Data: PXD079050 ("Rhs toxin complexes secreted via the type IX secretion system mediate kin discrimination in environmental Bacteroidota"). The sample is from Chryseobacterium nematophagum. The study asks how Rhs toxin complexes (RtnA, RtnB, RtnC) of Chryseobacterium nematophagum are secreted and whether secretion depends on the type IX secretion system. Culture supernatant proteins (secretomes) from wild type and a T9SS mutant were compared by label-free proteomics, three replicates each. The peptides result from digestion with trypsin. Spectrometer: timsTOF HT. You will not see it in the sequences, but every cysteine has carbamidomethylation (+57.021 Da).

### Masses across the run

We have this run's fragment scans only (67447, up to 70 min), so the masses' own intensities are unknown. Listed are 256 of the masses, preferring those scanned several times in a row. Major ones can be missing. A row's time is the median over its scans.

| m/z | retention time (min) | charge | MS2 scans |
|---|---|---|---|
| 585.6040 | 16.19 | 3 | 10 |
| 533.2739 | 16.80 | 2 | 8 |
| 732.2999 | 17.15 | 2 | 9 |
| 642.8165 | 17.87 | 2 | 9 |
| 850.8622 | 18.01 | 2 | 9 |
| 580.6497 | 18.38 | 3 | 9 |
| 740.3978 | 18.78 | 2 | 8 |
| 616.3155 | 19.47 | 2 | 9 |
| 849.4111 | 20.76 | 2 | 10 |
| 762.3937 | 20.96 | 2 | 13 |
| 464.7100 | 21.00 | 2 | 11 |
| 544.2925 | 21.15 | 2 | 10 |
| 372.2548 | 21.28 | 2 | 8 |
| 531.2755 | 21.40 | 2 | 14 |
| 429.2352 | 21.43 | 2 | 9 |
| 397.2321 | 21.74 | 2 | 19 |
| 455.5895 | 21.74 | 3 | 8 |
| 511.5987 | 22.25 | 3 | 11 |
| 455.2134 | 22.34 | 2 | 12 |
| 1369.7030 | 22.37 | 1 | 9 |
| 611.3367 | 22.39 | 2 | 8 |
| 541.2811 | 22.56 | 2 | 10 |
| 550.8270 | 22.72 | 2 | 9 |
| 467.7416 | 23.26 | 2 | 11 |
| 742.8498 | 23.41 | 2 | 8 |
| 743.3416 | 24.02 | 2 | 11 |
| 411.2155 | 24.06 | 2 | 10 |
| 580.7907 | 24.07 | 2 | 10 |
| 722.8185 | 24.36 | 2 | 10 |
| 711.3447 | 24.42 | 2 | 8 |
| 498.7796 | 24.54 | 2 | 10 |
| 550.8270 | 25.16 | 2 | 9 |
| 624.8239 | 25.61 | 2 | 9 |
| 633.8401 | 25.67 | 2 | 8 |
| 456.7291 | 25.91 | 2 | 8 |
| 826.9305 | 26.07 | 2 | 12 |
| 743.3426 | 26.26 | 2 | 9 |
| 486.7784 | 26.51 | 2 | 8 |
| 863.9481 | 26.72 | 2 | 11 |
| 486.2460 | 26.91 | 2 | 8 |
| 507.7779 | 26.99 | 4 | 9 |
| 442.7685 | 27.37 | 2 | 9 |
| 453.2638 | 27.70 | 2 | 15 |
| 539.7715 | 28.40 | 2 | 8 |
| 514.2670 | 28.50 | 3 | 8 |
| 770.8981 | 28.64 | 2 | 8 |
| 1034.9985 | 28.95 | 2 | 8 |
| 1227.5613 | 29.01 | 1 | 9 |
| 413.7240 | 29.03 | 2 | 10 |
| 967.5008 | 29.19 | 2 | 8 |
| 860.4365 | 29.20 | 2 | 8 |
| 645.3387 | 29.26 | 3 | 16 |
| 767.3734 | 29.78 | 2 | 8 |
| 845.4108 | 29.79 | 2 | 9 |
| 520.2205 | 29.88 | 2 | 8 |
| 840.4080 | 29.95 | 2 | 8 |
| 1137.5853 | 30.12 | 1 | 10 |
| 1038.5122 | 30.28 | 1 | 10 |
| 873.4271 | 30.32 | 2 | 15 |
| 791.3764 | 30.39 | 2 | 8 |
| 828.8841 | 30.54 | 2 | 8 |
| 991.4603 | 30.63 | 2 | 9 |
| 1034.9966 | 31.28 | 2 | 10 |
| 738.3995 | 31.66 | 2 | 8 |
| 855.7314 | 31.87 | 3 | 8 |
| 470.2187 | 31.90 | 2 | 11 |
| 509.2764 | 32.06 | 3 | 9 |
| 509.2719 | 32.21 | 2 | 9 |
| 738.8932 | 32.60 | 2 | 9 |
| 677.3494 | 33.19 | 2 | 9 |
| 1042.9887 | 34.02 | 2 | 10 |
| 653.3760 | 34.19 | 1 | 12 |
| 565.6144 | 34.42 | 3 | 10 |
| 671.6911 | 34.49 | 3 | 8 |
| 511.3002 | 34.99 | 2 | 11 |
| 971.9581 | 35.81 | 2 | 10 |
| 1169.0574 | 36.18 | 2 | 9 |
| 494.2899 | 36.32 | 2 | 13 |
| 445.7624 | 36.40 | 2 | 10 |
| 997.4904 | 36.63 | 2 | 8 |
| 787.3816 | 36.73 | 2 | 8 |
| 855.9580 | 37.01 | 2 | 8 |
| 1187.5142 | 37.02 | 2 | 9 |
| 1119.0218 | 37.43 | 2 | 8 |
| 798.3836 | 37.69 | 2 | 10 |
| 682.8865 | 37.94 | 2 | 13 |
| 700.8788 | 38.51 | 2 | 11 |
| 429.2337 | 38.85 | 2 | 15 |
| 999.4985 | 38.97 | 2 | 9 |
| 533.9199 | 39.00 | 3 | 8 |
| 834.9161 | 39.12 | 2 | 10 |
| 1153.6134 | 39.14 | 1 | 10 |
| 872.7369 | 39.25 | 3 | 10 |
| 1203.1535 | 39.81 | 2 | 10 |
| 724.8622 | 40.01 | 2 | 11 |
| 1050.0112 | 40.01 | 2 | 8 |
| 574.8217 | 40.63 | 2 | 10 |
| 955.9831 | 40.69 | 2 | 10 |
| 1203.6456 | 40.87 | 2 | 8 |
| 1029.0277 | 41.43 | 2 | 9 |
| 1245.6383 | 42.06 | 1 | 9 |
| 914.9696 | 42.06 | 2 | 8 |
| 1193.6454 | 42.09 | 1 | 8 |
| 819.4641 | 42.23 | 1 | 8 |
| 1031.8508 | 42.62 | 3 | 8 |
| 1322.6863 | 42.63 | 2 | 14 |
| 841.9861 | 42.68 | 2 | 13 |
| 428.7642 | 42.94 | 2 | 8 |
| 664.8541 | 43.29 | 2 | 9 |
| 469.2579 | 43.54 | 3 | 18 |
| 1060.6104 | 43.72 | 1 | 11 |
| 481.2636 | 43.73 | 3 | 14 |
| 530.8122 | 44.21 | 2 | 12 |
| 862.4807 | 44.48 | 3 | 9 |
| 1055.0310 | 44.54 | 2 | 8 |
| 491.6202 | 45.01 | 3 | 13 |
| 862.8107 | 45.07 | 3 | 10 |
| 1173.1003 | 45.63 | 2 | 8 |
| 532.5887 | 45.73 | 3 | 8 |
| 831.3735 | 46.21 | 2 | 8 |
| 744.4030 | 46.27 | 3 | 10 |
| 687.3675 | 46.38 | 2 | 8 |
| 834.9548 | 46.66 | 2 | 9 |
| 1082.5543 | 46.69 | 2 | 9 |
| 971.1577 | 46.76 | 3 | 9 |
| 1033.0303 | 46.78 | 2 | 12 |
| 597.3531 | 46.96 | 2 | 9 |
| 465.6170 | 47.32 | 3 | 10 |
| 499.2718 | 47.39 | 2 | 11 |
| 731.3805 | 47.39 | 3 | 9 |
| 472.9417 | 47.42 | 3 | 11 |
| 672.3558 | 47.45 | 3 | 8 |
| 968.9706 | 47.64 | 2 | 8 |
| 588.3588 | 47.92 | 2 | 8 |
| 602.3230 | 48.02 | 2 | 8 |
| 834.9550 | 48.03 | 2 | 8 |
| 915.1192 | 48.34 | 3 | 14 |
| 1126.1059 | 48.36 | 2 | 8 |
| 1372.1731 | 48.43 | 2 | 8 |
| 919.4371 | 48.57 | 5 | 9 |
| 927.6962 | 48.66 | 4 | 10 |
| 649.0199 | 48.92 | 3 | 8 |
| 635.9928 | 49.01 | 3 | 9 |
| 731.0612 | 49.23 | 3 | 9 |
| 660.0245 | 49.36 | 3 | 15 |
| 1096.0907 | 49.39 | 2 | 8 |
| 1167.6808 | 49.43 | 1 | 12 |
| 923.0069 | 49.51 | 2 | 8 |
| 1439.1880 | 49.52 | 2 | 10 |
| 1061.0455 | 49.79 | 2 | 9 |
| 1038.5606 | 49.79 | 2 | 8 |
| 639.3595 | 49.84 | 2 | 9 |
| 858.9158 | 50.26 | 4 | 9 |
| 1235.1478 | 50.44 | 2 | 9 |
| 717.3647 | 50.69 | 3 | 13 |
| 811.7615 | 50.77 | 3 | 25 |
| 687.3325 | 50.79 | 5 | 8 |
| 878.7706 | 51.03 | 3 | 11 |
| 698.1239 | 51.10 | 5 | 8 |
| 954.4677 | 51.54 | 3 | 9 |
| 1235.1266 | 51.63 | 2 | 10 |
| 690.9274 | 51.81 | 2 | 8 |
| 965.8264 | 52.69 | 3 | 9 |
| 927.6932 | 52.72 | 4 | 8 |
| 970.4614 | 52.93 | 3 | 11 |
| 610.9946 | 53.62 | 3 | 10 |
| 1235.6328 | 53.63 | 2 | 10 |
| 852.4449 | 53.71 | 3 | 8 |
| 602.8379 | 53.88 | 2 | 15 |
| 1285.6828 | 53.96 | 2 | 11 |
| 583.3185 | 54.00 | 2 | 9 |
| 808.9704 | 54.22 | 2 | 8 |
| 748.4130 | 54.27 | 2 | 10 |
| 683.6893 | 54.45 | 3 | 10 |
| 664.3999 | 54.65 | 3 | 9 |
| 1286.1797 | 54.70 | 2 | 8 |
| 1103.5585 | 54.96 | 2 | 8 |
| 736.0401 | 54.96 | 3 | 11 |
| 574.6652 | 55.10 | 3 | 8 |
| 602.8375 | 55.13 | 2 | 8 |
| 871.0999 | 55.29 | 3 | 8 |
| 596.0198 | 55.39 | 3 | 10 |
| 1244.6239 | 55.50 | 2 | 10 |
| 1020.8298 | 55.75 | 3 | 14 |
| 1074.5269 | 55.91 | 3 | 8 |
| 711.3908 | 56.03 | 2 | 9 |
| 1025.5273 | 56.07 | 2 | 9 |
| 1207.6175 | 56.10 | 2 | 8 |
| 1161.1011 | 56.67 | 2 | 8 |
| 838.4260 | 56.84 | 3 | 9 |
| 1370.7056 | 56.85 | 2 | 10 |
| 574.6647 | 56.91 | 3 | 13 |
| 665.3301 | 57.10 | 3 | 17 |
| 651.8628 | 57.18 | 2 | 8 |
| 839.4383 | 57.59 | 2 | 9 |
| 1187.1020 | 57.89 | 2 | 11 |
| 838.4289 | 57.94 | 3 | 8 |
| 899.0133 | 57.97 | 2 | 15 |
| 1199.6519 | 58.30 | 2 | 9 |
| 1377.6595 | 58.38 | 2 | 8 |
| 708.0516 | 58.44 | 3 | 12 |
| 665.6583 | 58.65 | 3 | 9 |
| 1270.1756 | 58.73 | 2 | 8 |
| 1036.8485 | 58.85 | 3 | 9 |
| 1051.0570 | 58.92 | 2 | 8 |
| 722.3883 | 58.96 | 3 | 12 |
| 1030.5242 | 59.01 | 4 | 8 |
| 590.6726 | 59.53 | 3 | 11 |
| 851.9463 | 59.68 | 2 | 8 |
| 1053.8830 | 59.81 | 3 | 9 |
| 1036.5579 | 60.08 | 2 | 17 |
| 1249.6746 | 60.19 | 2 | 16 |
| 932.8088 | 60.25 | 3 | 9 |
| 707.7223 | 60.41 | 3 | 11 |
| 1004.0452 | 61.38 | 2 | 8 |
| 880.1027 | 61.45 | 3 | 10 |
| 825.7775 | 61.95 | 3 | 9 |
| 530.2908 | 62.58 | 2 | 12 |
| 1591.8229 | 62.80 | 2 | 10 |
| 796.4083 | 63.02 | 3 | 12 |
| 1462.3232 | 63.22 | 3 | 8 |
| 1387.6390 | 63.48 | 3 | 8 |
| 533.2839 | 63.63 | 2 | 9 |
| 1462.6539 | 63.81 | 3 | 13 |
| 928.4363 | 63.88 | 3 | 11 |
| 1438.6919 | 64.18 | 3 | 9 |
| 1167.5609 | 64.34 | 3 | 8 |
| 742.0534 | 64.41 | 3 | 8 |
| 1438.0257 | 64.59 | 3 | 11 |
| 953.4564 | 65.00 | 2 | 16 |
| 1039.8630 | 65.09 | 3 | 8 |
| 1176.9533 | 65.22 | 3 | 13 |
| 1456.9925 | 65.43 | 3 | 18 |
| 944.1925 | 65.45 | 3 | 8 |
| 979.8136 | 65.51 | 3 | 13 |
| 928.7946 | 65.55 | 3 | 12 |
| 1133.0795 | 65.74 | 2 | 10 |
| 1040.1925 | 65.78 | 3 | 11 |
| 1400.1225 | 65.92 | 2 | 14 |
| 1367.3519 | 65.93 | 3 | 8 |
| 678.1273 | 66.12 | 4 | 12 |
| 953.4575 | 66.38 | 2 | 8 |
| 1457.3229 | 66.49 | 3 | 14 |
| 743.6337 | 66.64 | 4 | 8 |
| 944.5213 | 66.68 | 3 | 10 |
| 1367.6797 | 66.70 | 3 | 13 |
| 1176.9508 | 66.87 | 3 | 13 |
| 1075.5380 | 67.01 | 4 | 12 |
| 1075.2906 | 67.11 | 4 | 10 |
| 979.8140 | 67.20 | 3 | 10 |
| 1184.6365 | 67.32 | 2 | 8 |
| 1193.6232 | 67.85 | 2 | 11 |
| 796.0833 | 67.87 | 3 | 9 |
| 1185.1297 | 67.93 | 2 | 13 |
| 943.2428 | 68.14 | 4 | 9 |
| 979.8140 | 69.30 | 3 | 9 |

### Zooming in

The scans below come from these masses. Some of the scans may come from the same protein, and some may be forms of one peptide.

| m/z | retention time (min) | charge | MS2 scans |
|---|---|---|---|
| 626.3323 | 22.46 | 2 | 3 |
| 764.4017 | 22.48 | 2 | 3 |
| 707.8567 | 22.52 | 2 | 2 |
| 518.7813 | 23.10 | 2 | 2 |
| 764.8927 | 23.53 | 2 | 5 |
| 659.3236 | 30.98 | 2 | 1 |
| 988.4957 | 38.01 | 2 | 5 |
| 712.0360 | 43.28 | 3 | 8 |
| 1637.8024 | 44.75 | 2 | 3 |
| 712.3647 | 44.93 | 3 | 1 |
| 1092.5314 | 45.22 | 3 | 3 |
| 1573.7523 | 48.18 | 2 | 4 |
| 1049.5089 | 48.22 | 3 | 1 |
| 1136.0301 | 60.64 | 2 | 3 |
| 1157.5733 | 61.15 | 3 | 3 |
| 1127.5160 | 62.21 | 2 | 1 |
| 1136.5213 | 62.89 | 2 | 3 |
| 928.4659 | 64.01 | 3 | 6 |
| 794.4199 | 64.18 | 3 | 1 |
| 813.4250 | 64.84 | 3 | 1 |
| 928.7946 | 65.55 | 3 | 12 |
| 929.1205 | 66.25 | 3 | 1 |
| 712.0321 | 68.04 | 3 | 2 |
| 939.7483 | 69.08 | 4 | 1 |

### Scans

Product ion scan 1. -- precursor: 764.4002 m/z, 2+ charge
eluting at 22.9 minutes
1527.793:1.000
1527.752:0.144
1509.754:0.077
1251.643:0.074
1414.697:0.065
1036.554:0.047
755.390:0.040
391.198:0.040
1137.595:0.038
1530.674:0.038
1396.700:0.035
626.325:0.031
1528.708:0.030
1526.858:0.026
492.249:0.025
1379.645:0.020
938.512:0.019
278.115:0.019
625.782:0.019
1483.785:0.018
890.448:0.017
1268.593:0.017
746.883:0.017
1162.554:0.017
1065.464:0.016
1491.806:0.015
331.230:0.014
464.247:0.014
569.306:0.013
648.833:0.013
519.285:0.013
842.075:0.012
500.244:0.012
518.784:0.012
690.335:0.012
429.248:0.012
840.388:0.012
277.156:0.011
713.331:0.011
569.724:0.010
Sequence: IYNTPNHANATAIK (prob. 0.99)
Peak identities:
331.230	y3
1036.554	y10
518.784	y10^2+
1137.595	y11
569.306	y11^2+
1251.643	y12
626.325	y12^2+
1414.697	y13
277.156	b2
391.198	b3
492.249	b4
840.388	b7
1268.593	b12
1396.700	y13-18
464.247	a4
755.390	prec-18^2+
1527.793	prec
519.285	y10^2+ 13C

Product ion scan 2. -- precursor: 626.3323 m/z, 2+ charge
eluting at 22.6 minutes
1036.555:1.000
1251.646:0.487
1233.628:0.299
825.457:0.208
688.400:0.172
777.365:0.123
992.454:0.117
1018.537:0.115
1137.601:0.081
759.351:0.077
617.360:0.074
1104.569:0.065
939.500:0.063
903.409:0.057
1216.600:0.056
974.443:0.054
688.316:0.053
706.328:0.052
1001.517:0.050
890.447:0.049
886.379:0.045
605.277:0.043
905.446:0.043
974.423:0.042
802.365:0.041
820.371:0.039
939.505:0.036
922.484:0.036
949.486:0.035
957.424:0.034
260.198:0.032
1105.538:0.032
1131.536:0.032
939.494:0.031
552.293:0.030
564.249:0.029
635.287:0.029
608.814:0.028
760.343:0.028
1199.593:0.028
Compared with scan 1, the neutral mass is about 276.14 Da lighter. Shared peaks include that scan's y10 and y11. Moved by the same mass: that scan's b7 to 564.249 (b5 here), b12 to 992.454 (b10 here).
Sequence: NTPNHANATAIK (prob. 0.98)
Peak identities:
260.198	y2
617.360	y6
688.400	y7
825.457	y8
939.500	y9
1036.555	y10
1137.601	y11
564.249	b5
635.287	b6
820.371	b8
992.454	b10
1105.538	b11
922.484	y9-17
1018.537	y10-18
802.365	b8-18
903.409	b9-18
974.443	b10-18
1251.646	prec
605.277	internal-PNHANA

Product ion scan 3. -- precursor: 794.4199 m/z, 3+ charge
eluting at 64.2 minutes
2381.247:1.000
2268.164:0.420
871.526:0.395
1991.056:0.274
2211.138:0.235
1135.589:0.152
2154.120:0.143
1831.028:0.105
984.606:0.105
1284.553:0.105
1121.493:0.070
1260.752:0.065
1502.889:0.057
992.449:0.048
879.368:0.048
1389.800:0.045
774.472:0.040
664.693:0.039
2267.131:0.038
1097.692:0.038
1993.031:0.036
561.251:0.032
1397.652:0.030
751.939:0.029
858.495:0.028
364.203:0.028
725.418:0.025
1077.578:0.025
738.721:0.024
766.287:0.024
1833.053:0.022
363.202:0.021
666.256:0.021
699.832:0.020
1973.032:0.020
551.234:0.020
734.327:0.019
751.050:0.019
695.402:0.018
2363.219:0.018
Sequence: IGGYCDNVLEYLLPDKLLGTK (prob. 0.99)
Peak identities:
774.472	y7
871.526	y8
984.606	y9
1097.692	y10
1260.752	y11
1389.800	y12
695.402	y12^2+
1502.889	y13
751.939	y13^2+
858.495	y15^2+
1831.028	y16
1991.056	y17
2154.120	y18
1077.578	y18^2+
2211.138	y19
2268.164	y20
551.234	b5
666.256	b6
879.368	b8
992.449	b9
1121.493	b10
1284.553	b11
1397.652	b12
1973.032	y17-18
2381.247	prec

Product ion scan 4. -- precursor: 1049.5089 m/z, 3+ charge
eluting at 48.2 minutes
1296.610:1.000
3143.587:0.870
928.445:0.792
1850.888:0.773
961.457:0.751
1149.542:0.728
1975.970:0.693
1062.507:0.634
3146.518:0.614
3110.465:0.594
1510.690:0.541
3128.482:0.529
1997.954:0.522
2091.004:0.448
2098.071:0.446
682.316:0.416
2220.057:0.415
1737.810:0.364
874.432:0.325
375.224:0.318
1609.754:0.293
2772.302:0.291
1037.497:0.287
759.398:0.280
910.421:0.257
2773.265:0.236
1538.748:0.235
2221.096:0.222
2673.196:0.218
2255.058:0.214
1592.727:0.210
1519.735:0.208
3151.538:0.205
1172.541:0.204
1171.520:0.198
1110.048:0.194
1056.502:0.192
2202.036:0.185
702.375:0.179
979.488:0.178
Sequence: YTISSYNVGADPANGVQIFSTSDGNNVEVK (prob. 0.99)
Peak identities:
375.224	y3
702.375	y6
759.398	y7
874.432	y8
961.457	y9
1062.507	y10
1149.542	y11
1296.610	y12
1975.970	y19
2091.004	y20
1110.048	y22^2+
928.445	b8
1056.502	b10
1171.520	b11
1510.690	b15
1609.754	b16
1737.810	b17
1850.888	b18
1997.954	b19
2673.196	b26
2772.302	b27
1519.735	y14-18
979.488	y19-18^2+
1037.497	y20-17^2+
2202.036	y22-17
910.421	b8-18
1592.727	b16-17
2255.058	b22-18

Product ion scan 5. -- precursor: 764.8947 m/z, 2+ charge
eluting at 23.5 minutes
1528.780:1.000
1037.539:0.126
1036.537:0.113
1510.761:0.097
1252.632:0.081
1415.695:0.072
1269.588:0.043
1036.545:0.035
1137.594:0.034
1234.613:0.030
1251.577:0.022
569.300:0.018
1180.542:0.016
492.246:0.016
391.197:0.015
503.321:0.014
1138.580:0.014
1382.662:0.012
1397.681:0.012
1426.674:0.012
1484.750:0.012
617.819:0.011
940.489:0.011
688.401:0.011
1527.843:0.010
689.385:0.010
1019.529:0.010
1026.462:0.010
Against scan 1, the neutral mass is about 0.99 Da heavier. The peaks in common include scan 1's b3 and b4. Moved by the same mass: scan 1's b12 to 1269.588, y10 to 1037.539, y11 to 1138.580, y12 to 1252.632, y13 to 1415.695.
Sequence: IYNTPNHAN[Deamidated]ATAIK (prob. 0.60) or IYNTPN[Deamidated]HANATAIK (prob. 0.40)
Peak identities for the leading candidate:
503.321	y5
689.385	y7
940.489	y9
1037.539	y10
1138.580	y11
1252.632	y12
1415.695	y13
391.197	b3
492.246	b4
1026.462	b9
1269.588	b12
1382.662	b13
1019.529	y10-18
1234.613	y12-18
617.819	y12-18^2+
1397.681	y13-18
1180.542	b11-18
1251.577	b12-18
1528.780	prec

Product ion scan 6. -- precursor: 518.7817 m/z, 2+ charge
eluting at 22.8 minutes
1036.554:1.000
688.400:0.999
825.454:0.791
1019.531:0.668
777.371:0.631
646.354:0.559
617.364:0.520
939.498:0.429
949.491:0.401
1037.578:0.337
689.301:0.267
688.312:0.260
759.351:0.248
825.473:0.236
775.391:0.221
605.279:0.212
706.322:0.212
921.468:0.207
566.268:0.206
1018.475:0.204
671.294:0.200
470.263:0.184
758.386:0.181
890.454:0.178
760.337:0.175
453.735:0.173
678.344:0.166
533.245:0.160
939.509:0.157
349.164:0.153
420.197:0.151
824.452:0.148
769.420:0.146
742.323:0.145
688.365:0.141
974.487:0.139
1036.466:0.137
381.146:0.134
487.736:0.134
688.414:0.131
Compared with scan 2, the neutral mass is about 215.10 Da lighter. The peaks in common include scan 2's y6, y7, y8 and y9. Shifted by that mass: scan 2's b6 to 420.197 (b4 here), b8 to 605.279 (b6 here), b10 to 777.371 (b8 here), b11 to 890.454 (b9 here).
Sequence: PNHANATAIK (prob. 0.99)
Peak identities:
617.364	y6
688.400	y7
825.454	y8
939.498	y9
470.263	y9^2+
349.164	b3
420.197	b4
605.279	b6
706.322	b7
777.371	b8
890.454	b9
688.312	b7-18
689.301	b7-17
759.351	b8-18
760.337	b8-17
1036.554	prec

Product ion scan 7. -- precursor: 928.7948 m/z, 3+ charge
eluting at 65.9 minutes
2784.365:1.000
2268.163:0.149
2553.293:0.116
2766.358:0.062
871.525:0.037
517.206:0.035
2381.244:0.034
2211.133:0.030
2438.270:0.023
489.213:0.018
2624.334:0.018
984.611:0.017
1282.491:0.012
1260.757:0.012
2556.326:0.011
Relative to scan 3, the neutral mass is about 403.12 Da heavier. Shared peaks include that scan's y8, y9, y11, y19 and y20. Shifted by that mass: that scan's b8 to 1282.491 (b12 here).
Sequence: CAN[Deamidated]GIGGYCDNVLEYLLPDKLLGTK (prob. 0.90)
Peak identities:
871.525	y8
984.611	y9
1260.757	y11
2211.133	y19
2268.163	y20
2381.244	y21
2438.270	y22
2553.293	y23
2624.334	y24
517.206	b5
1282.491	b12
489.213	a5
2784.365	prec

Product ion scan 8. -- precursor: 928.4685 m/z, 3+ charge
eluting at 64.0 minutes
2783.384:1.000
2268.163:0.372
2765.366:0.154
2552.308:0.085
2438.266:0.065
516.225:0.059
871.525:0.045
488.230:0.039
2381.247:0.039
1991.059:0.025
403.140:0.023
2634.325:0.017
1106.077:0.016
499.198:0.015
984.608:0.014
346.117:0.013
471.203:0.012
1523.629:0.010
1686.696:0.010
Against scan 7, the neutral mass is about 0.98 Da lighter. Recurring here: scan 7's y8, y9, y20, y21 and y22. Shifted by that mass: scan 7's b5 to 516.225, y23 to 2552.308.
Sequence: CANGIGGYCDNVLEYLLPDKLLGTK (prob. 0.90)
Peak identities:
871.525	y8
984.608	y9
1991.059	y17
1106.077	y19^2+
2268.163	y20
2381.247	y21
2438.266	y22
2552.308	y23
346.117	b3
403.140	b4
516.225	b5
1523.629	b14
1686.696	b15
499.198	b5-17
488.230	a5
2783.384	prec

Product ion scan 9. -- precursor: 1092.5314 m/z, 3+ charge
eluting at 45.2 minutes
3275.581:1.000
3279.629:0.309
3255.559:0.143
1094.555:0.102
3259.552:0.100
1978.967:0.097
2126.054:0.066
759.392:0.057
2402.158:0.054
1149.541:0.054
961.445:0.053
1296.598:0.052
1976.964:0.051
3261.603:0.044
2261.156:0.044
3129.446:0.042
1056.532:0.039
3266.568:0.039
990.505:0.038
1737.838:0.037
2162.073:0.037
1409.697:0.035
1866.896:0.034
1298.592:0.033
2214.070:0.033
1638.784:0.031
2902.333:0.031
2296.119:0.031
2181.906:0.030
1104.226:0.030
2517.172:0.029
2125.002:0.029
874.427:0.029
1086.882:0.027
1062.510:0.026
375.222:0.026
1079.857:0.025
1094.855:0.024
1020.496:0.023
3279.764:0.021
Compared with scan 4, the neutral mass is about 129.07 Da heavier. Recurring here: scan 4's y3, y7, y8, y9, y10, y11 and y12. Shifted by that mass: scan 4's b17 to 1866.896 (b18 here).
Sequence: KYTISSYNVGADPANGVQ[Deamidated]IFSTSDGNNVEVK (prob. 0.75) or KYTISSYNVGADPAN[Deamidated]GVQIFSTSDGNNVEVK (prob. 0.05) or KYTISSYNVGADPANGVQIFSTSDGNNVEVK picked at isotope +1 (prob. 0.05)
Peak identities for the leading candidate:
375.222	y3
759.392	y7
874.427	y8
961.445	y9
1062.510	y10
1149.541	y11
1296.598	y12
1409.697	y13
1976.964	y19
1298.592	y25^2+
1056.532	b9
1638.784	b16
1737.838	b17
1866.896	b18
990.505	b19^2+
2214.070	b21
2402.158	b23
2517.172	b24
3129.446	b30
3275.581	prec

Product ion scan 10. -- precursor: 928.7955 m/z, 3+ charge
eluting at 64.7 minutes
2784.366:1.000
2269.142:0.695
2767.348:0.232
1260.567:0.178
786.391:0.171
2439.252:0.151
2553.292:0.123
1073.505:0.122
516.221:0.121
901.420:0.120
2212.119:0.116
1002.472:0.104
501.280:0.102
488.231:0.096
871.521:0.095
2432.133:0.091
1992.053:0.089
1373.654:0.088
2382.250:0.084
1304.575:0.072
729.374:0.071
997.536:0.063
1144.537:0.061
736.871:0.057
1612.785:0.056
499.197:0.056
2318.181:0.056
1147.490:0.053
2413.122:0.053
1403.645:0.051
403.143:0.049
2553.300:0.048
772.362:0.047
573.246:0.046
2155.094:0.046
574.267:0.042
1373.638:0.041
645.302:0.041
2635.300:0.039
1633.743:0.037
Compared with scan 8, this peptide measures about 0.98 Da heavier. Shared peaks include scan 8's b4, b5 and y8. Moved by the same mass: scan 8's y17 to 1992.053, y20 to 2269.142, y21 to 2382.250, y22 to 2439.252, y23 to 2553.292.
Sequence: CANGIGGYCDN[Deamidated]VLEYLLPDKLLGTK (prob. 0.75)
Peak identities:
871.521	y8
1992.053	y17
2155.094	y18
2212.119	y19
2269.142	y20
2382.250	y21
2439.252	y22
2553.292	y23
403.143	b4
516.221	b5
573.246	b6
499.197	b5-17
488.231	a5
2784.366	prec

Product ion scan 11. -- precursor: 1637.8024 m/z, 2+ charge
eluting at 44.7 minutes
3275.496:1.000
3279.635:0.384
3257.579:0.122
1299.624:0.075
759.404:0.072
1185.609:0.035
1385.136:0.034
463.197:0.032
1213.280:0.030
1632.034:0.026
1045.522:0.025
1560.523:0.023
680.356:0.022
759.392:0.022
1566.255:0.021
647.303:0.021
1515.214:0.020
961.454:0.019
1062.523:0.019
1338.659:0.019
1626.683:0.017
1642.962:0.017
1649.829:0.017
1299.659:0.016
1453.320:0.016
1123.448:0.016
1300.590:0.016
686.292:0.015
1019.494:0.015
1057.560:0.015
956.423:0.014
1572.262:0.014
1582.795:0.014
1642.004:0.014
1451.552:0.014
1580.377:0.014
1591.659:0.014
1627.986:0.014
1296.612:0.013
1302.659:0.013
Compared with scan 4, the neutral mass is about 128.09 Da heavier. Recurring here: scan 4's y7, y9, y10 and y12. Moved by the same mass: scan 4's b11 to 1299.624 (b12 here).
Sequence: KYTISSYNVGADPANGVQIFSTSDGNNVEVK (prob. 0.90)
Peak identities:
759.404	y7
961.454	y9
1062.523	y10
1296.612	y12
1385.136	y27^2+
680.356	b6
1299.624	b12
1515.214	b29^2+

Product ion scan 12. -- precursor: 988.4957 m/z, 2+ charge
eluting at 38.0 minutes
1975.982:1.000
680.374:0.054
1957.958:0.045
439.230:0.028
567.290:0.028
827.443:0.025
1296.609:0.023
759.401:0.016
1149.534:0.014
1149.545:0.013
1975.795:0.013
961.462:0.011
Against scan 4, this peptide measures about 1170.53 Da lighter. The peaks in common include scan 4's y7, y9, y11 and y12. Moved by the same mass: scan 4's b16 to 439.230 (b5 here), b17 to 567.290 (b6 here), b18 to 680.374 (b7 here), b19 to 827.443 (b8 here).
Sequence: PANGVQIFSTSDGNNVEVK (prob. 0.90)
Peak identities:
759.401	y7
961.462	y9
1149.534	y11
1296.609	y12
439.230	b5
567.290	b6
680.374	b7
827.443	b8
1975.982	prec

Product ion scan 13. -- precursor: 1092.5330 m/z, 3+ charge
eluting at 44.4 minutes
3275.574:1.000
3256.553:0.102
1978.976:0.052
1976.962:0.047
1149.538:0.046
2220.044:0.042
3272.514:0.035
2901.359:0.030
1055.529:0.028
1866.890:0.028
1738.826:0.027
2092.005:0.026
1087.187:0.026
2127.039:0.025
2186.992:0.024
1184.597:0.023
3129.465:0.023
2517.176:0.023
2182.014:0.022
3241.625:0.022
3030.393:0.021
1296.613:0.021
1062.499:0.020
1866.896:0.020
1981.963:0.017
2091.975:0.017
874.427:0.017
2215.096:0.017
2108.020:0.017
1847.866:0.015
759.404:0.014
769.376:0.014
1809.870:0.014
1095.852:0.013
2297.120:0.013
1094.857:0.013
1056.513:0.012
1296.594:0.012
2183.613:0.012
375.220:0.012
Compared with scan 11, this peptide measures about 0.99 Da heavier. Shared peaks include that scan's y7, y10 and y12.
Sequence: KYTISSYNVGADPAN[Deamidated]GVQIFSTSDGNNVEVK (prob. 0.80)
Peak identities:
375.220	y3
759.404	y7
874.427	y8
1062.499	y10
1149.538	y11
1296.613	y12
769.376	y14^2+
1976.962	y19
2091.975	y20
2220.044	y22
1184.597	b11
1738.826	b17
1866.890	b18
2127.039	b20
2517.176	b24
2901.359	b28
3030.393	b29
3129.465	b30
2297.120	b22-18
3275.574	prec

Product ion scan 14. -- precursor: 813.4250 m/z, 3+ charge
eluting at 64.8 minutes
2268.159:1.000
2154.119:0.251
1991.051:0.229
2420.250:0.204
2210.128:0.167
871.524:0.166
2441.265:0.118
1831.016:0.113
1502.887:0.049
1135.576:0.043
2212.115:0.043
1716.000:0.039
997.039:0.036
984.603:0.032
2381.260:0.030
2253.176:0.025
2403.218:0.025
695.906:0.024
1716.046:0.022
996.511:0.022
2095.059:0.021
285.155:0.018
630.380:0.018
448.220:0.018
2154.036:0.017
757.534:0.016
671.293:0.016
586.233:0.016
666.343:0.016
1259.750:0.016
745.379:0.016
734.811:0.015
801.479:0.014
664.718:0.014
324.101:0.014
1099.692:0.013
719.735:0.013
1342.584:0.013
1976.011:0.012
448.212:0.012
Relative to scan 3, the neutral mass is about 57.02 Da heavier. Shared peaks include scan 3's y8, y9, y13, y16, y17, y18 and y20.
Sequence: GIGGYCDNVLEYLLPDKLLGTK (prob. 0.90)
Peak identities:
871.524	y8
984.603	y9
1502.887	y13
801.479	y14^2+
1716.000	y15
1831.016	y16
1991.051	y17
2154.119	y18
2268.159	y20
2381.260	y21
285.155	b4
448.220	b5
324.101	internal-YC

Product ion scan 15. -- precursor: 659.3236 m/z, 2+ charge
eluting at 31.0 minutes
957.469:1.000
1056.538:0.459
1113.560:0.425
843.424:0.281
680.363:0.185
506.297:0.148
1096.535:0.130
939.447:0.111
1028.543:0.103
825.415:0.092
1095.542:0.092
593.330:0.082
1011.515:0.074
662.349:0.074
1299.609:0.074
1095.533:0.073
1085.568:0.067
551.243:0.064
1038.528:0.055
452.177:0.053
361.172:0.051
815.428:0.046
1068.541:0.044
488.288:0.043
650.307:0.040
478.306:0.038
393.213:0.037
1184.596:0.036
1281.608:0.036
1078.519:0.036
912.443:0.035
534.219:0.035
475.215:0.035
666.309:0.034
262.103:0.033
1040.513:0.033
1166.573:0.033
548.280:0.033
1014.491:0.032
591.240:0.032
Sequence: KYTISSYNVGAD (prob. 0.99)
Peak identities:
262.103	y3
361.172	y4
475.215	y5
393.213	b3
506.297	b4
593.330	b5
680.363	b6
843.424	b7
957.469	b8
1056.538	b9
1113.560	b10
1184.596	b11
488.288	b4-18
662.349	b6-18
825.415	b7-18
1038.528	b9-18
1095.542	b10-18
1096.535	b10-17
548.280	b10-18^2+
478.306	a4
815.428	a7
1028.543	a9
1085.568	a10
452.177	internal-SSYN

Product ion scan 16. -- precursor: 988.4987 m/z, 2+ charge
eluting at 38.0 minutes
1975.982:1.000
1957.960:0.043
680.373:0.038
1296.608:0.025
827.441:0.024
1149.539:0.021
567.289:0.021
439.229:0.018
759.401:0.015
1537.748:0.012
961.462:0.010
The same precursor as scan 12 and at about the same time. Recurring here: scan 12's b5, b6, b7, b8, y7, y9, y11 and y12.
Sequence: PANGVQIFSTSDGNNVEVK (prob. 0.90)
Peak identities:
759.401	y7
961.462	y9
1149.539	y11
1296.608	y12
1537.748	y14
439.229	b5
567.289	b6
680.373	b7
827.441	b8
1975.982	prec

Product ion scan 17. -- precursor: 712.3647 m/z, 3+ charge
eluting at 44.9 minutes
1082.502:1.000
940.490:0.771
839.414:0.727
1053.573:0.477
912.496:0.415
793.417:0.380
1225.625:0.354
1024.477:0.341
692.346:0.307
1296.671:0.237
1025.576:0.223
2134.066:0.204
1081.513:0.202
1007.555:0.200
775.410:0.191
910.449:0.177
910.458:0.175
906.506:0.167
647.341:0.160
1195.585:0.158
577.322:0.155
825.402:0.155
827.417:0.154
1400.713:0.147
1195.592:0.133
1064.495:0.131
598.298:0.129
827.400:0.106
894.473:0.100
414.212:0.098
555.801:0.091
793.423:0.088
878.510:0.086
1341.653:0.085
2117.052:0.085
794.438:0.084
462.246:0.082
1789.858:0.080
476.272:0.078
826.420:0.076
Sequence: HKPESTLFLGN[Deamidated]AFDTEISK (prob. 0.99)
Peak identities:
476.272	y4
577.322	y5
692.346	y6
839.414	y7
910.449	y8
1082.502	y10
1195.585	y11
598.298	y11^2+
793.423	b7
940.490	b8
1053.573	b9
555.801	b10^2+
1225.625	b11
1296.671	b12
1064.495	y10-18
775.410	b7-18
912.496	a8
1025.576	a9

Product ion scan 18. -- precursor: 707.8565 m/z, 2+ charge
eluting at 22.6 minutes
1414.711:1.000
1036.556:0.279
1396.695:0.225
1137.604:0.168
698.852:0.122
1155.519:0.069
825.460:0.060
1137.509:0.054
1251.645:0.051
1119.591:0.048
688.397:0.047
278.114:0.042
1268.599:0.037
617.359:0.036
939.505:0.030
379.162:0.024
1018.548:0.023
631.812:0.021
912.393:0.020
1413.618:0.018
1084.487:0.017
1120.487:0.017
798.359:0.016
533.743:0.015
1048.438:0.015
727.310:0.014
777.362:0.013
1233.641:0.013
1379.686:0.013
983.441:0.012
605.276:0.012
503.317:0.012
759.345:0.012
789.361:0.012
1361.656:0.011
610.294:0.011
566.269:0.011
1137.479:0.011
Against scan 1, the neutral mass is about 113.09 Da lighter. Shared peaks include that scan's y10, y11 and y12. Moved by the same mass: that scan's b3 to 278.114 (b2 here), b4 to 379.162 (b3 here), b7 to 727.310 (b6 here), b12 to 1155.519 (b11 here).
Sequence: YNTPNHANATAIK (prob. 0.99)
Peak identities:
503.317	y5
617.359	y6
688.397	y7
825.460	y8
939.505	y9
1036.556	y10
1137.604	y11
1251.645	y12
278.114	b2
379.162	b3
727.310	b6
798.359	b7
912.393	b8
983.441	b9
1084.487	b10
1155.519	b11
1268.599	b12
1018.548	y10-18
1119.591	y11-18
1233.641	y12-18
533.743	b10-18^2+
1137.509	b11-18
698.852	prec-18^2+
1414.711	prec
605.276	internal-PNHANA

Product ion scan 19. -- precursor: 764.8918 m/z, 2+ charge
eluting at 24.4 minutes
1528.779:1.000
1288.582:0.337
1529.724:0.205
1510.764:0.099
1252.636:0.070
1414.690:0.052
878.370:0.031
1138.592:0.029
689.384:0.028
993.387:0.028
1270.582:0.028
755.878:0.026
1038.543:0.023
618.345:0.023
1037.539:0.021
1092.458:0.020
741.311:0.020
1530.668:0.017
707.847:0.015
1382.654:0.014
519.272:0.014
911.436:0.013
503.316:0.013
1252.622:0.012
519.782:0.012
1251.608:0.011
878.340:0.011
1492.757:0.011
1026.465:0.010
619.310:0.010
Relative to scan 1, this peptide measures about 0.98 Da heavier. Shifted by that mass, divided by the ion's charge: scan 1's y10 to 1037.539, y10^2+ to 519.272, y11 to 1138.592, y12 to 1252.622.
Sequence: IYNTPNHAN[Deamidated]ATAIK (prob. 0.90)
Peak identities:
503.316	y5
618.345	y6
689.384	y7
1037.539	y10
519.272	y10^2+
1138.592	y11
1252.622	y12
911.436	b8
1026.465	b9
1382.654	b13
755.878	prec-18^2+
1528.779	prec
1038.543	y10 13C

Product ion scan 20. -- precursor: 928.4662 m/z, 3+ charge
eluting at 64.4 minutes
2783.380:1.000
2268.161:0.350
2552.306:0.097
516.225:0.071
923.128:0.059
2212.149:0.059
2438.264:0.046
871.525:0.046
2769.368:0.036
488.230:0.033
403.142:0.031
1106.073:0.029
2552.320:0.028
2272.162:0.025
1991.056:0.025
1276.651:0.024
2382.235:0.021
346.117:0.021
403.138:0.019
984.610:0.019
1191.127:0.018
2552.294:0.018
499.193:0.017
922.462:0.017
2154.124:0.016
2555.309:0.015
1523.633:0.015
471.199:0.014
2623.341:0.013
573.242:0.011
The same precursor as scan 8 and at about the same time. Recurring here: scan 8's b14, y8, y9, y17, y19^2+, y20, y22 and y23.
Sequence: CANGIGGYCDNVLEYLLPDKLLGTK (prob. 0.90)
Peak identities:
871.525	y8
984.610	y9
1991.056	y17
2154.124	y18
1106.073	y19^2+
2268.161	y20
1191.127	y21^2+
2438.264	y22
2552.306	y23
1276.651	y23^2+
2623.341	y24
346.117	b3
403.138	b4
516.225	b5
573.242	b6
1523.633	b14
499.193	b5-17
488.230	a5
922.462	prec-18^3+
2783.380	prec

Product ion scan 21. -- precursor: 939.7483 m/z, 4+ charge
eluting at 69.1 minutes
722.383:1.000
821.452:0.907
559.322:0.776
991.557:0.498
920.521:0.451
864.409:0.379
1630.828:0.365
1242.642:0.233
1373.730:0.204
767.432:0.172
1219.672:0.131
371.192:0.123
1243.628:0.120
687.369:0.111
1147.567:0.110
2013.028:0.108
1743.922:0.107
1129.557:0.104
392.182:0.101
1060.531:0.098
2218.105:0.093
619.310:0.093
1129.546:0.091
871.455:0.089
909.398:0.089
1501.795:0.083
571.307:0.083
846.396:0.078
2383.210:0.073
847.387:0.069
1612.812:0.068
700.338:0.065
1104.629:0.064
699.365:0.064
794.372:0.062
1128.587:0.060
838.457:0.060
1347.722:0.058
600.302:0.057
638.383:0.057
Sequence: YVELNSSAPVSILQEIYGTTATAQDIAVVYPSSLR (prob. 0.99)
Peak identities:
559.322	y5
722.383	y6
821.452	y7
920.521	y8
991.557	y9
1104.629	y10
1219.672	y11
1347.722	y12
2013.028	y19
2383.210	y22
392.182	b3
619.310	b5
864.409	b8
1060.531	b10
1147.567	b11
1373.730	b13
1501.795	b14
1630.828	b15
1743.922	b16
846.396	b8-18
847.387	b8-17
1129.557	b11-18
1242.642	b12-18
1243.628	b12-17
1612.812	b15-18
371.192	internal-LQE
638.383	internal-PVSILQ

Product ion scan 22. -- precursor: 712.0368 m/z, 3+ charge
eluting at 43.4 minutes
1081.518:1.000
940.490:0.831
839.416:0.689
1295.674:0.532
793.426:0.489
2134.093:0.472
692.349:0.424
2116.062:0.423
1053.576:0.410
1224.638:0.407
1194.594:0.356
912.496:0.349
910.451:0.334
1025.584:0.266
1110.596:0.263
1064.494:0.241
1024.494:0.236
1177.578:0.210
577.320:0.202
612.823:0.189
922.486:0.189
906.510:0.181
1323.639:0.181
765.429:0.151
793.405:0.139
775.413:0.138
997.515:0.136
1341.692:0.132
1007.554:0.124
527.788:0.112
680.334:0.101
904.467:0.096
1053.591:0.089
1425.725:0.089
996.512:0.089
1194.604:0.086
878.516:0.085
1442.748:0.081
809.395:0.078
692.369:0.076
Relative to scan 17, this peptide measures about 0.98 Da lighter. Shared peaks include that scan's b7, b8, b9, y5, y6, y7 and y8. Shifted by that mass: scan 17's b11 to 1224.638, b12 to 1295.674, y10 to 1081.518, y11 to 1194.604.
Sequence: HKPESTLFLGNAFDTEISK (prob. 0.99)
Peak identities:
577.320	y5
692.349	y6
839.416	y7
910.451	y8
1024.494	y9
1081.518	y10
1194.604	y11
680.334	b6
793.426	b7
940.490	b8
1053.576	b9
1110.596	b10
1224.638	b11
612.823	b11^2+
1295.674	b12
1442.748	b13
1064.494	y10-17
1177.578	y11-17
775.413	b7-18
922.486	b8-18
1425.725	b13-17
765.429	a7
912.496	a8
1025.584	a9
2134.093	prec

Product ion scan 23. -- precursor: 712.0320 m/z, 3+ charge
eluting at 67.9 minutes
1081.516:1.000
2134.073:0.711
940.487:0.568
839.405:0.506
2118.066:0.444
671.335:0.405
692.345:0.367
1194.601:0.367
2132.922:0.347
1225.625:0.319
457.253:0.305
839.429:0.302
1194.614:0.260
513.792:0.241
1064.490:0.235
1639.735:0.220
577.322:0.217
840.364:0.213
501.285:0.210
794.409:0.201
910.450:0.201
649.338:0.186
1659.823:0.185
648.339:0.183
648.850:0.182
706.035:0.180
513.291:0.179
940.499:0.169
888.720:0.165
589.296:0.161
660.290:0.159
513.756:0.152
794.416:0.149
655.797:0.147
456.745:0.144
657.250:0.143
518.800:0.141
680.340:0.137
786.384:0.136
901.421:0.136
The same precursor as scan 22, but 25 min later. Shared peaks include that scan's b6, b8, y5, y6, y7, y8, y10 and y11.
Sequence: HKPESTLFLGNAFDTEISK (prob. 0.90)
Peak identities:
577.322	y5
692.345	y6
839.405	y7
910.450	y8
1081.516	y10
1194.601	y11
671.335	y12^2+
680.340	b6
940.487	b8
648.339	b12^2+
1064.490	y10-17
589.296	y11-17^2+
706.035	prec-18^3+
2134.073	prec

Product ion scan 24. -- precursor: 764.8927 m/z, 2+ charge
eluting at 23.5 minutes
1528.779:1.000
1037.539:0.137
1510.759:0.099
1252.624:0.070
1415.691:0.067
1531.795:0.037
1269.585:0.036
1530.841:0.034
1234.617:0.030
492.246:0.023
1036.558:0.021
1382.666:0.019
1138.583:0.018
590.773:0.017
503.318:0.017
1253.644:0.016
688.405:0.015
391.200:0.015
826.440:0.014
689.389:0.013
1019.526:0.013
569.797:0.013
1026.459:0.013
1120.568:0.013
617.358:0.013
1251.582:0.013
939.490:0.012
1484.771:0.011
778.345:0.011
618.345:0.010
The same precursor as scan 19. Shared peaks include that scan's b9, b13, y5, y6, y7, y10, y11 and y12.
Sequence: IYNTPNHAN[Deamidated]ATAIK (prob. 0.95)
Peak identities:
503.318	y5
618.345	y6
689.389	y7
826.440	y8
1037.539	y10
1138.583	y11
569.797	y11^2+
1252.624	y12
1415.691	y13
391.200	b3
492.246	b4
1026.459	b9
1269.585	b12
1382.666	b13
1019.526	y10-18
1120.568	y11-18
1234.617	y12-18
590.773	b11-18^2+
1251.582	b12-18
1528.779	prec

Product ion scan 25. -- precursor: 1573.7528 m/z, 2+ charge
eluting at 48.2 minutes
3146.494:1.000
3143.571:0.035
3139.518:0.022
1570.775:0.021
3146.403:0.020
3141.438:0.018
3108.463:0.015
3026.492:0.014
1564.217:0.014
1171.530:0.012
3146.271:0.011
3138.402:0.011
Sequence: YTISSYNVGADPANGVQIFSTSDGNNVEVK (prob. 0.60)
Peak identities:
1171.530	b11
3146.494	prec

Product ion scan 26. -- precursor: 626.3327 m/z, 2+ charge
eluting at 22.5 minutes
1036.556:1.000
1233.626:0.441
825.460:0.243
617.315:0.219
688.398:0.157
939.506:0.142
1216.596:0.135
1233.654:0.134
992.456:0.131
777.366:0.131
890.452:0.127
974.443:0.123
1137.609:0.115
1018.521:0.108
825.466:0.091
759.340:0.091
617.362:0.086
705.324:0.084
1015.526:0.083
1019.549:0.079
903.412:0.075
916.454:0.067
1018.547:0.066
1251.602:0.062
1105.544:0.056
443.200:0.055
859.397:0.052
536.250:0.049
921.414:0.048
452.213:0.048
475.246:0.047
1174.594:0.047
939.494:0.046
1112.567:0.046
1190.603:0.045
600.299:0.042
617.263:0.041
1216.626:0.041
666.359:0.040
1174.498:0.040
Same precursor as scan 2 and at about the same time. Shared peaks include scan 2's b10, b11, y6, y7, y8, y9, y10 and y11.
Sequence: NTPNHANATAIK (prob. 0.99)
Peak identities:
617.362	y6
688.398	y7
825.460	y8
939.506	y9
1036.556	y10
1137.609	y11
921.414	b9
992.456	b10
1105.544	b11
1018.547	y10-18
903.412	b9-18
452.213	b9-18^2+
974.443	b10-18
617.315	prec-18^2+
1019.549	y10-18 13C

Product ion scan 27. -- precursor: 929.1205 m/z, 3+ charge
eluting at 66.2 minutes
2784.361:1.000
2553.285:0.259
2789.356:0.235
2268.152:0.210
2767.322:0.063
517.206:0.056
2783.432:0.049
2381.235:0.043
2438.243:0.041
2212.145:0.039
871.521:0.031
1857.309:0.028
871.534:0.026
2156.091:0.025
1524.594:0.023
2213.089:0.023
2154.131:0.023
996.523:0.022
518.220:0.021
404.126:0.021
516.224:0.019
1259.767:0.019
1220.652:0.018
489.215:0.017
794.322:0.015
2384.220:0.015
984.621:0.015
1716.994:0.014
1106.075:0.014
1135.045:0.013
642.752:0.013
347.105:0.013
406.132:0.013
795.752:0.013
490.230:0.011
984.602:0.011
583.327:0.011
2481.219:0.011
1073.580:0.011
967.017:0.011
Compared with scan 7, this peptide measures about 0.98 Da heavier. Recurring here: scan 7's b5, y8 and y9. Shifted by that mass: that scan's y19 to 2212.145.
Sequence: CAN[Deamidated]GIGGYCDN[Deamidated]VLEYLLPDKLLGTK (prob. 0.65) or CAN[Deamidated]GIGGYCDNVLEYLLPDKLLGTK picked at isotope +1 (prob. 0.25)
Peak identities for the leading candidate:
871.521	y8
984.602	y9
1716.994	y15
996.523	y17^2+
2212.145	y19
347.105	b3
404.126	b4
517.206	b5
794.322	b8
2481.219	b22
489.215	a5

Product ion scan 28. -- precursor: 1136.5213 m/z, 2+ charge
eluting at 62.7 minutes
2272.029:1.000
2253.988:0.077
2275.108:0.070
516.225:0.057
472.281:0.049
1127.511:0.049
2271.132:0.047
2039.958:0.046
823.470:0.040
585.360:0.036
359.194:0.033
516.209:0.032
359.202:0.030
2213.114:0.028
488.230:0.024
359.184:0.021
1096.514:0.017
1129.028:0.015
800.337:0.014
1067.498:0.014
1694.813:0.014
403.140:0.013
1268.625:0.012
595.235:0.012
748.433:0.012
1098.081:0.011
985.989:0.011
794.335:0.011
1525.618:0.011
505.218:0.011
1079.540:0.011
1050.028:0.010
Sequence: CANGIGGYCDN[Deamidated]VLEYLLPDK (prob. 0.40) or CANGIGGYCDNVLEYLLPDK picked at isotope +1 (prob. 0.40)
Peak identities for the leading candidate:
359.194	y3
472.281	y4
585.360	y5
748.433	y6
403.140	b4
516.225	b5
488.230	a5
1127.511	prec-18^2+
2272.029	prec

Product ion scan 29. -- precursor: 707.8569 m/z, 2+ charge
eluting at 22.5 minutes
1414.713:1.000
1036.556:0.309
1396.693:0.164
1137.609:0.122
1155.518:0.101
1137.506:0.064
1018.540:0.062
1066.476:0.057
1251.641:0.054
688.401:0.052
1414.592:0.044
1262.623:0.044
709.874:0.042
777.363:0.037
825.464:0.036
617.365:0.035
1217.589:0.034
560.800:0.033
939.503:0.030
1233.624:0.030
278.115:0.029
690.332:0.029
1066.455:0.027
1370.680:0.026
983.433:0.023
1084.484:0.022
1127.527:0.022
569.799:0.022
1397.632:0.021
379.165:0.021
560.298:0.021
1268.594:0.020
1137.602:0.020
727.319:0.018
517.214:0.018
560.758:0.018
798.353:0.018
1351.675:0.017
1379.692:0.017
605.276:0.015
Same precursor as scan 18 and at about the same time. Shared peaks include scan 18's b12, y6, y7, y8, y9, y10, y11 and y12.
Sequence: YNTPNHANATAIK (prob. 0.99)
Peak identities:
617.365	y6
688.401	y7
825.464	y8
939.503	y9
1036.556	y10
1137.602	y11
1251.641	y12
278.115	b2
379.165	b3
727.319	b6
798.353	b7
983.433	b9
1084.484	b10
1155.518	b11
1268.594	b12
1018.540	y10-18
560.298	y11-18^2+
560.800	y11-17^2+
1233.624	y12-18
1066.476	b10-18
1137.506	b11-18
1127.527	a11
1414.713	prec
605.276	internal-PNHANA

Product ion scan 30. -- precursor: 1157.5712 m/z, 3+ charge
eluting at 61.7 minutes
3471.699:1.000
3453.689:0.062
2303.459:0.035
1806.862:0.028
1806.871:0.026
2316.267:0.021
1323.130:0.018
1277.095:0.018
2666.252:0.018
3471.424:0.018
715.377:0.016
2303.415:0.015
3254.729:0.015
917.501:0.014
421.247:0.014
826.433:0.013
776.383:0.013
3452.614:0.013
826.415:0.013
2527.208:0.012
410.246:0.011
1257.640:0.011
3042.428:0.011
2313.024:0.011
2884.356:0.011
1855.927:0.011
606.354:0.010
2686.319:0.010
Sequence: AGVTVASFALNGGQNYIYENGSTDLTGYSVVSSK picked at isotope +1 (prob. 0.60)
Peak identities:
606.354	y6
826.433	y8
1806.862	y17
1277.095	y24^2+
2666.252	y25
2884.356	y27
3042.428	y29
917.501	b10
410.246	b5-18
715.377	b8-18

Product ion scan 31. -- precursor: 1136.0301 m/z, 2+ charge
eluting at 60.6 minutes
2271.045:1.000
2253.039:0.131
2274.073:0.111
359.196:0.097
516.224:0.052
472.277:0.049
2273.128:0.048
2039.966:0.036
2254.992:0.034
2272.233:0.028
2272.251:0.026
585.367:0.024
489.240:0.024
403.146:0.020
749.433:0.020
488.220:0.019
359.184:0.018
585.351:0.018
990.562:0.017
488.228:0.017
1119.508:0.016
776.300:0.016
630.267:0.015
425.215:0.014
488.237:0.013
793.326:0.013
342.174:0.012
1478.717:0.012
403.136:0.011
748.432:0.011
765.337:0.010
Against scan 20, the neutral mass is about 512.33 Da lighter. The peaks in common include scan 20's b4 and b5. Moved by the same mass: scan 20's y8 to 359.196 (y3 here), y9 to 472.277 (y4 here), y17 to 1478.717 (y12 here), y23 to 2039.966 (y18 here).
Sequence: CANGIGGYCDNVLEYLLPDK (prob. 0.99)
Peak identities:
359.196	y3
472.277	y4
585.367	y5
748.432	y6
990.562	y8
1478.717	y12
2039.966	y18
403.136	b4
516.224	b5
630.267	b7
793.326	b8
776.300	b8-17
488.228	a5
765.337	a8
2271.045	prec

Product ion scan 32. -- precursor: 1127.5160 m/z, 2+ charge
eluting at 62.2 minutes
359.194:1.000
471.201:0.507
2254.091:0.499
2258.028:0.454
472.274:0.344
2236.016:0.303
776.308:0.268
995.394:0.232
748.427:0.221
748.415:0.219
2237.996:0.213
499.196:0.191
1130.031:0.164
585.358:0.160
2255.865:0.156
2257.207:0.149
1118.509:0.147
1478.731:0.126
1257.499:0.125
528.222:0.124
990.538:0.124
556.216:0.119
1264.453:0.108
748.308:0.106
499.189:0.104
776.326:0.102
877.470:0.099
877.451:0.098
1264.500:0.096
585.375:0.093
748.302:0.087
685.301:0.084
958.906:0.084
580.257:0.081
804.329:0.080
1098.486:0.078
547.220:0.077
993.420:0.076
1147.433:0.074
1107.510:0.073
Sequence: CAN[Ammonia-loss]GIGGYCDNVLEYLLPDK (prob. 0.35)
Peak identities:
359.194	y3
472.274	y4
585.358	y5
748.427	y6
877.470	y7
990.538	y8
1478.731	y12
499.196	b5
556.216	b6
776.308	b8
1264.453	b12
471.201	a5
528.222	a6
748.308	a8
1118.509	prec-18^2+

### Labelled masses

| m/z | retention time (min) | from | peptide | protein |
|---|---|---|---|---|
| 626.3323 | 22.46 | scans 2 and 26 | NTPNHANATAIK | GEVED domain-containing protein (A0A3M7LAN5) |
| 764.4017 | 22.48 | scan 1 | IYNTPNHANATAIK | GEVED domain-containing protein (A0A3M7LAN5) |
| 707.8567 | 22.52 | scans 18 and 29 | YNTPNHANATAIK | GEVED domain-containing protein (A0A3M7LAN5) |
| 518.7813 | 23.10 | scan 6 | PNHANATAIK | GEVED domain-containing protein (A0A3M7LAN5) |
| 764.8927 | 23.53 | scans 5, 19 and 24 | IYNTPNHAN[Deamidated]ATAIK | GEVED domain-containing protein (A0A3M7LAN5) |
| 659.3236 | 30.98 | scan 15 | KYTISSYNVGAD | GEVED domain-containing protein (A0A3M7LAN5) |
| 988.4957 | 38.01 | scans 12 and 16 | PANGVQIFSTSDGNNVEVK | GEVED domain-containing protein (A0A3M7LAN5) |
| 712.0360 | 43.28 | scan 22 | HKPESTLFLGNAFDTEISK | GEVED domain-containing protein (A0A3M7LAN5) |
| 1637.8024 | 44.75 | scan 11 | KYTISSYNVGADPANGVQIFSTSDGNNVEVK | GEVED domain-containing protein (A0A3M7LAN5) |
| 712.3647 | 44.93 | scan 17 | HKPESTLFLGN[Deamidated]AFDTEISK | GEVED domain-containing protein (A0A3M7LAN5) |
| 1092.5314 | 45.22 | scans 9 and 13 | KYTISSYNVGADPAN[Deamidated]GVQIFSTSDGNNVEVK (uncertain) | GEVED domain-containing protein (A0A3M7LAN5), if the peptide is right |
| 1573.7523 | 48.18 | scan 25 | YTISSYNVGADPANGVQIFSTSDGNNVEVK (uncertain) | GEVED domain-containing protein (A0A3M7LAN5), if the peptide is right |
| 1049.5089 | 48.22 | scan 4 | YTISSYNVGADPANGVQIFSTSDGNNVEVK | GEVED domain-containing protein (A0A3M7LAN5) |
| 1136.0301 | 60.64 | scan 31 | CANGIGGYCDNVLEYLLPDK | GEVED domain-containing protein (A0A3M7LAN5) |
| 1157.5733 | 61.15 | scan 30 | AGVTVASFALNGGQNYIYENGSTDLTGYSVVSSK picked at isotope +1 (uncertain) | GEVED domain-containing protein (A0A3M7LAN5), if the peptide is right |
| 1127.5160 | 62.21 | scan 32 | CAN[Ammonia-loss]GIGGYCDNVLEYLLPDK (only a guess) | GEVED domain-containing protein (A0A3M7LAN5), if the peptide is right |
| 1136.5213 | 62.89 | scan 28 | CANGIGGYCDN[Deamidated]VLEYLLPDK (uncertain) | GEVED domain-containing protein (A0A3M7LAN5) |
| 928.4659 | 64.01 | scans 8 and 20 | CANGIGGYCDNVLEYLLPDKLLGTK | GEVED domain-containing protein (A0A3M7LAN5) |
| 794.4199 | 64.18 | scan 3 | IGGYCDNVLEYLLPDKLLGTK | GEVED domain-containing protein (A0A3M7LAN5) |
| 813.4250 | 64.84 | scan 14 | GIGGYCDNVLEYLLPDKLLGTK | GEVED domain-containing protein (A0A3M7LAN5) |
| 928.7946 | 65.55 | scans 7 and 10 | CAN[Deamidated]GIGGYCDNVLEYLLPDKLLGTK | GEVED domain-containing protein (A0A3M7LAN5) |
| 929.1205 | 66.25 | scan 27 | CAN[Deamidated]GIGGYCDN[Deamidated]VLEYLLPDKLLGTK (uncertain) | GEVED domain-containing protein (A0A3M7LAN5) |
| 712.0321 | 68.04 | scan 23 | HKPESTLFLGNAFDTEISK | GEVED domain-containing protein (A0A3M7LAN5) |
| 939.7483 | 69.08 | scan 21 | YVELNSSAPVSILQEIYGTTATAQDIAVVYPSSLR | GEVED domain-containing protein (A0A3M7LAN5) |

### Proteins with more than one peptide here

- Scans 1, 2, 3, 4, 5, 6, 7, 8, 9, 11, 12, 14, 15, 16, 17, 18, 19, 20, 21, 22, 23, 24, 26, 27, 28, 29 and 31: 14 peptides of GEVED domain-containing protein (D1632_15945, A0A3M7LAN5). These scans cover residues 1470-1488, 1683-1696, 1751-1785, 1788-1818 and 1864-1888 of its 3014 residues. Scans 10, 13, 25, 30 and 32 may belong here too.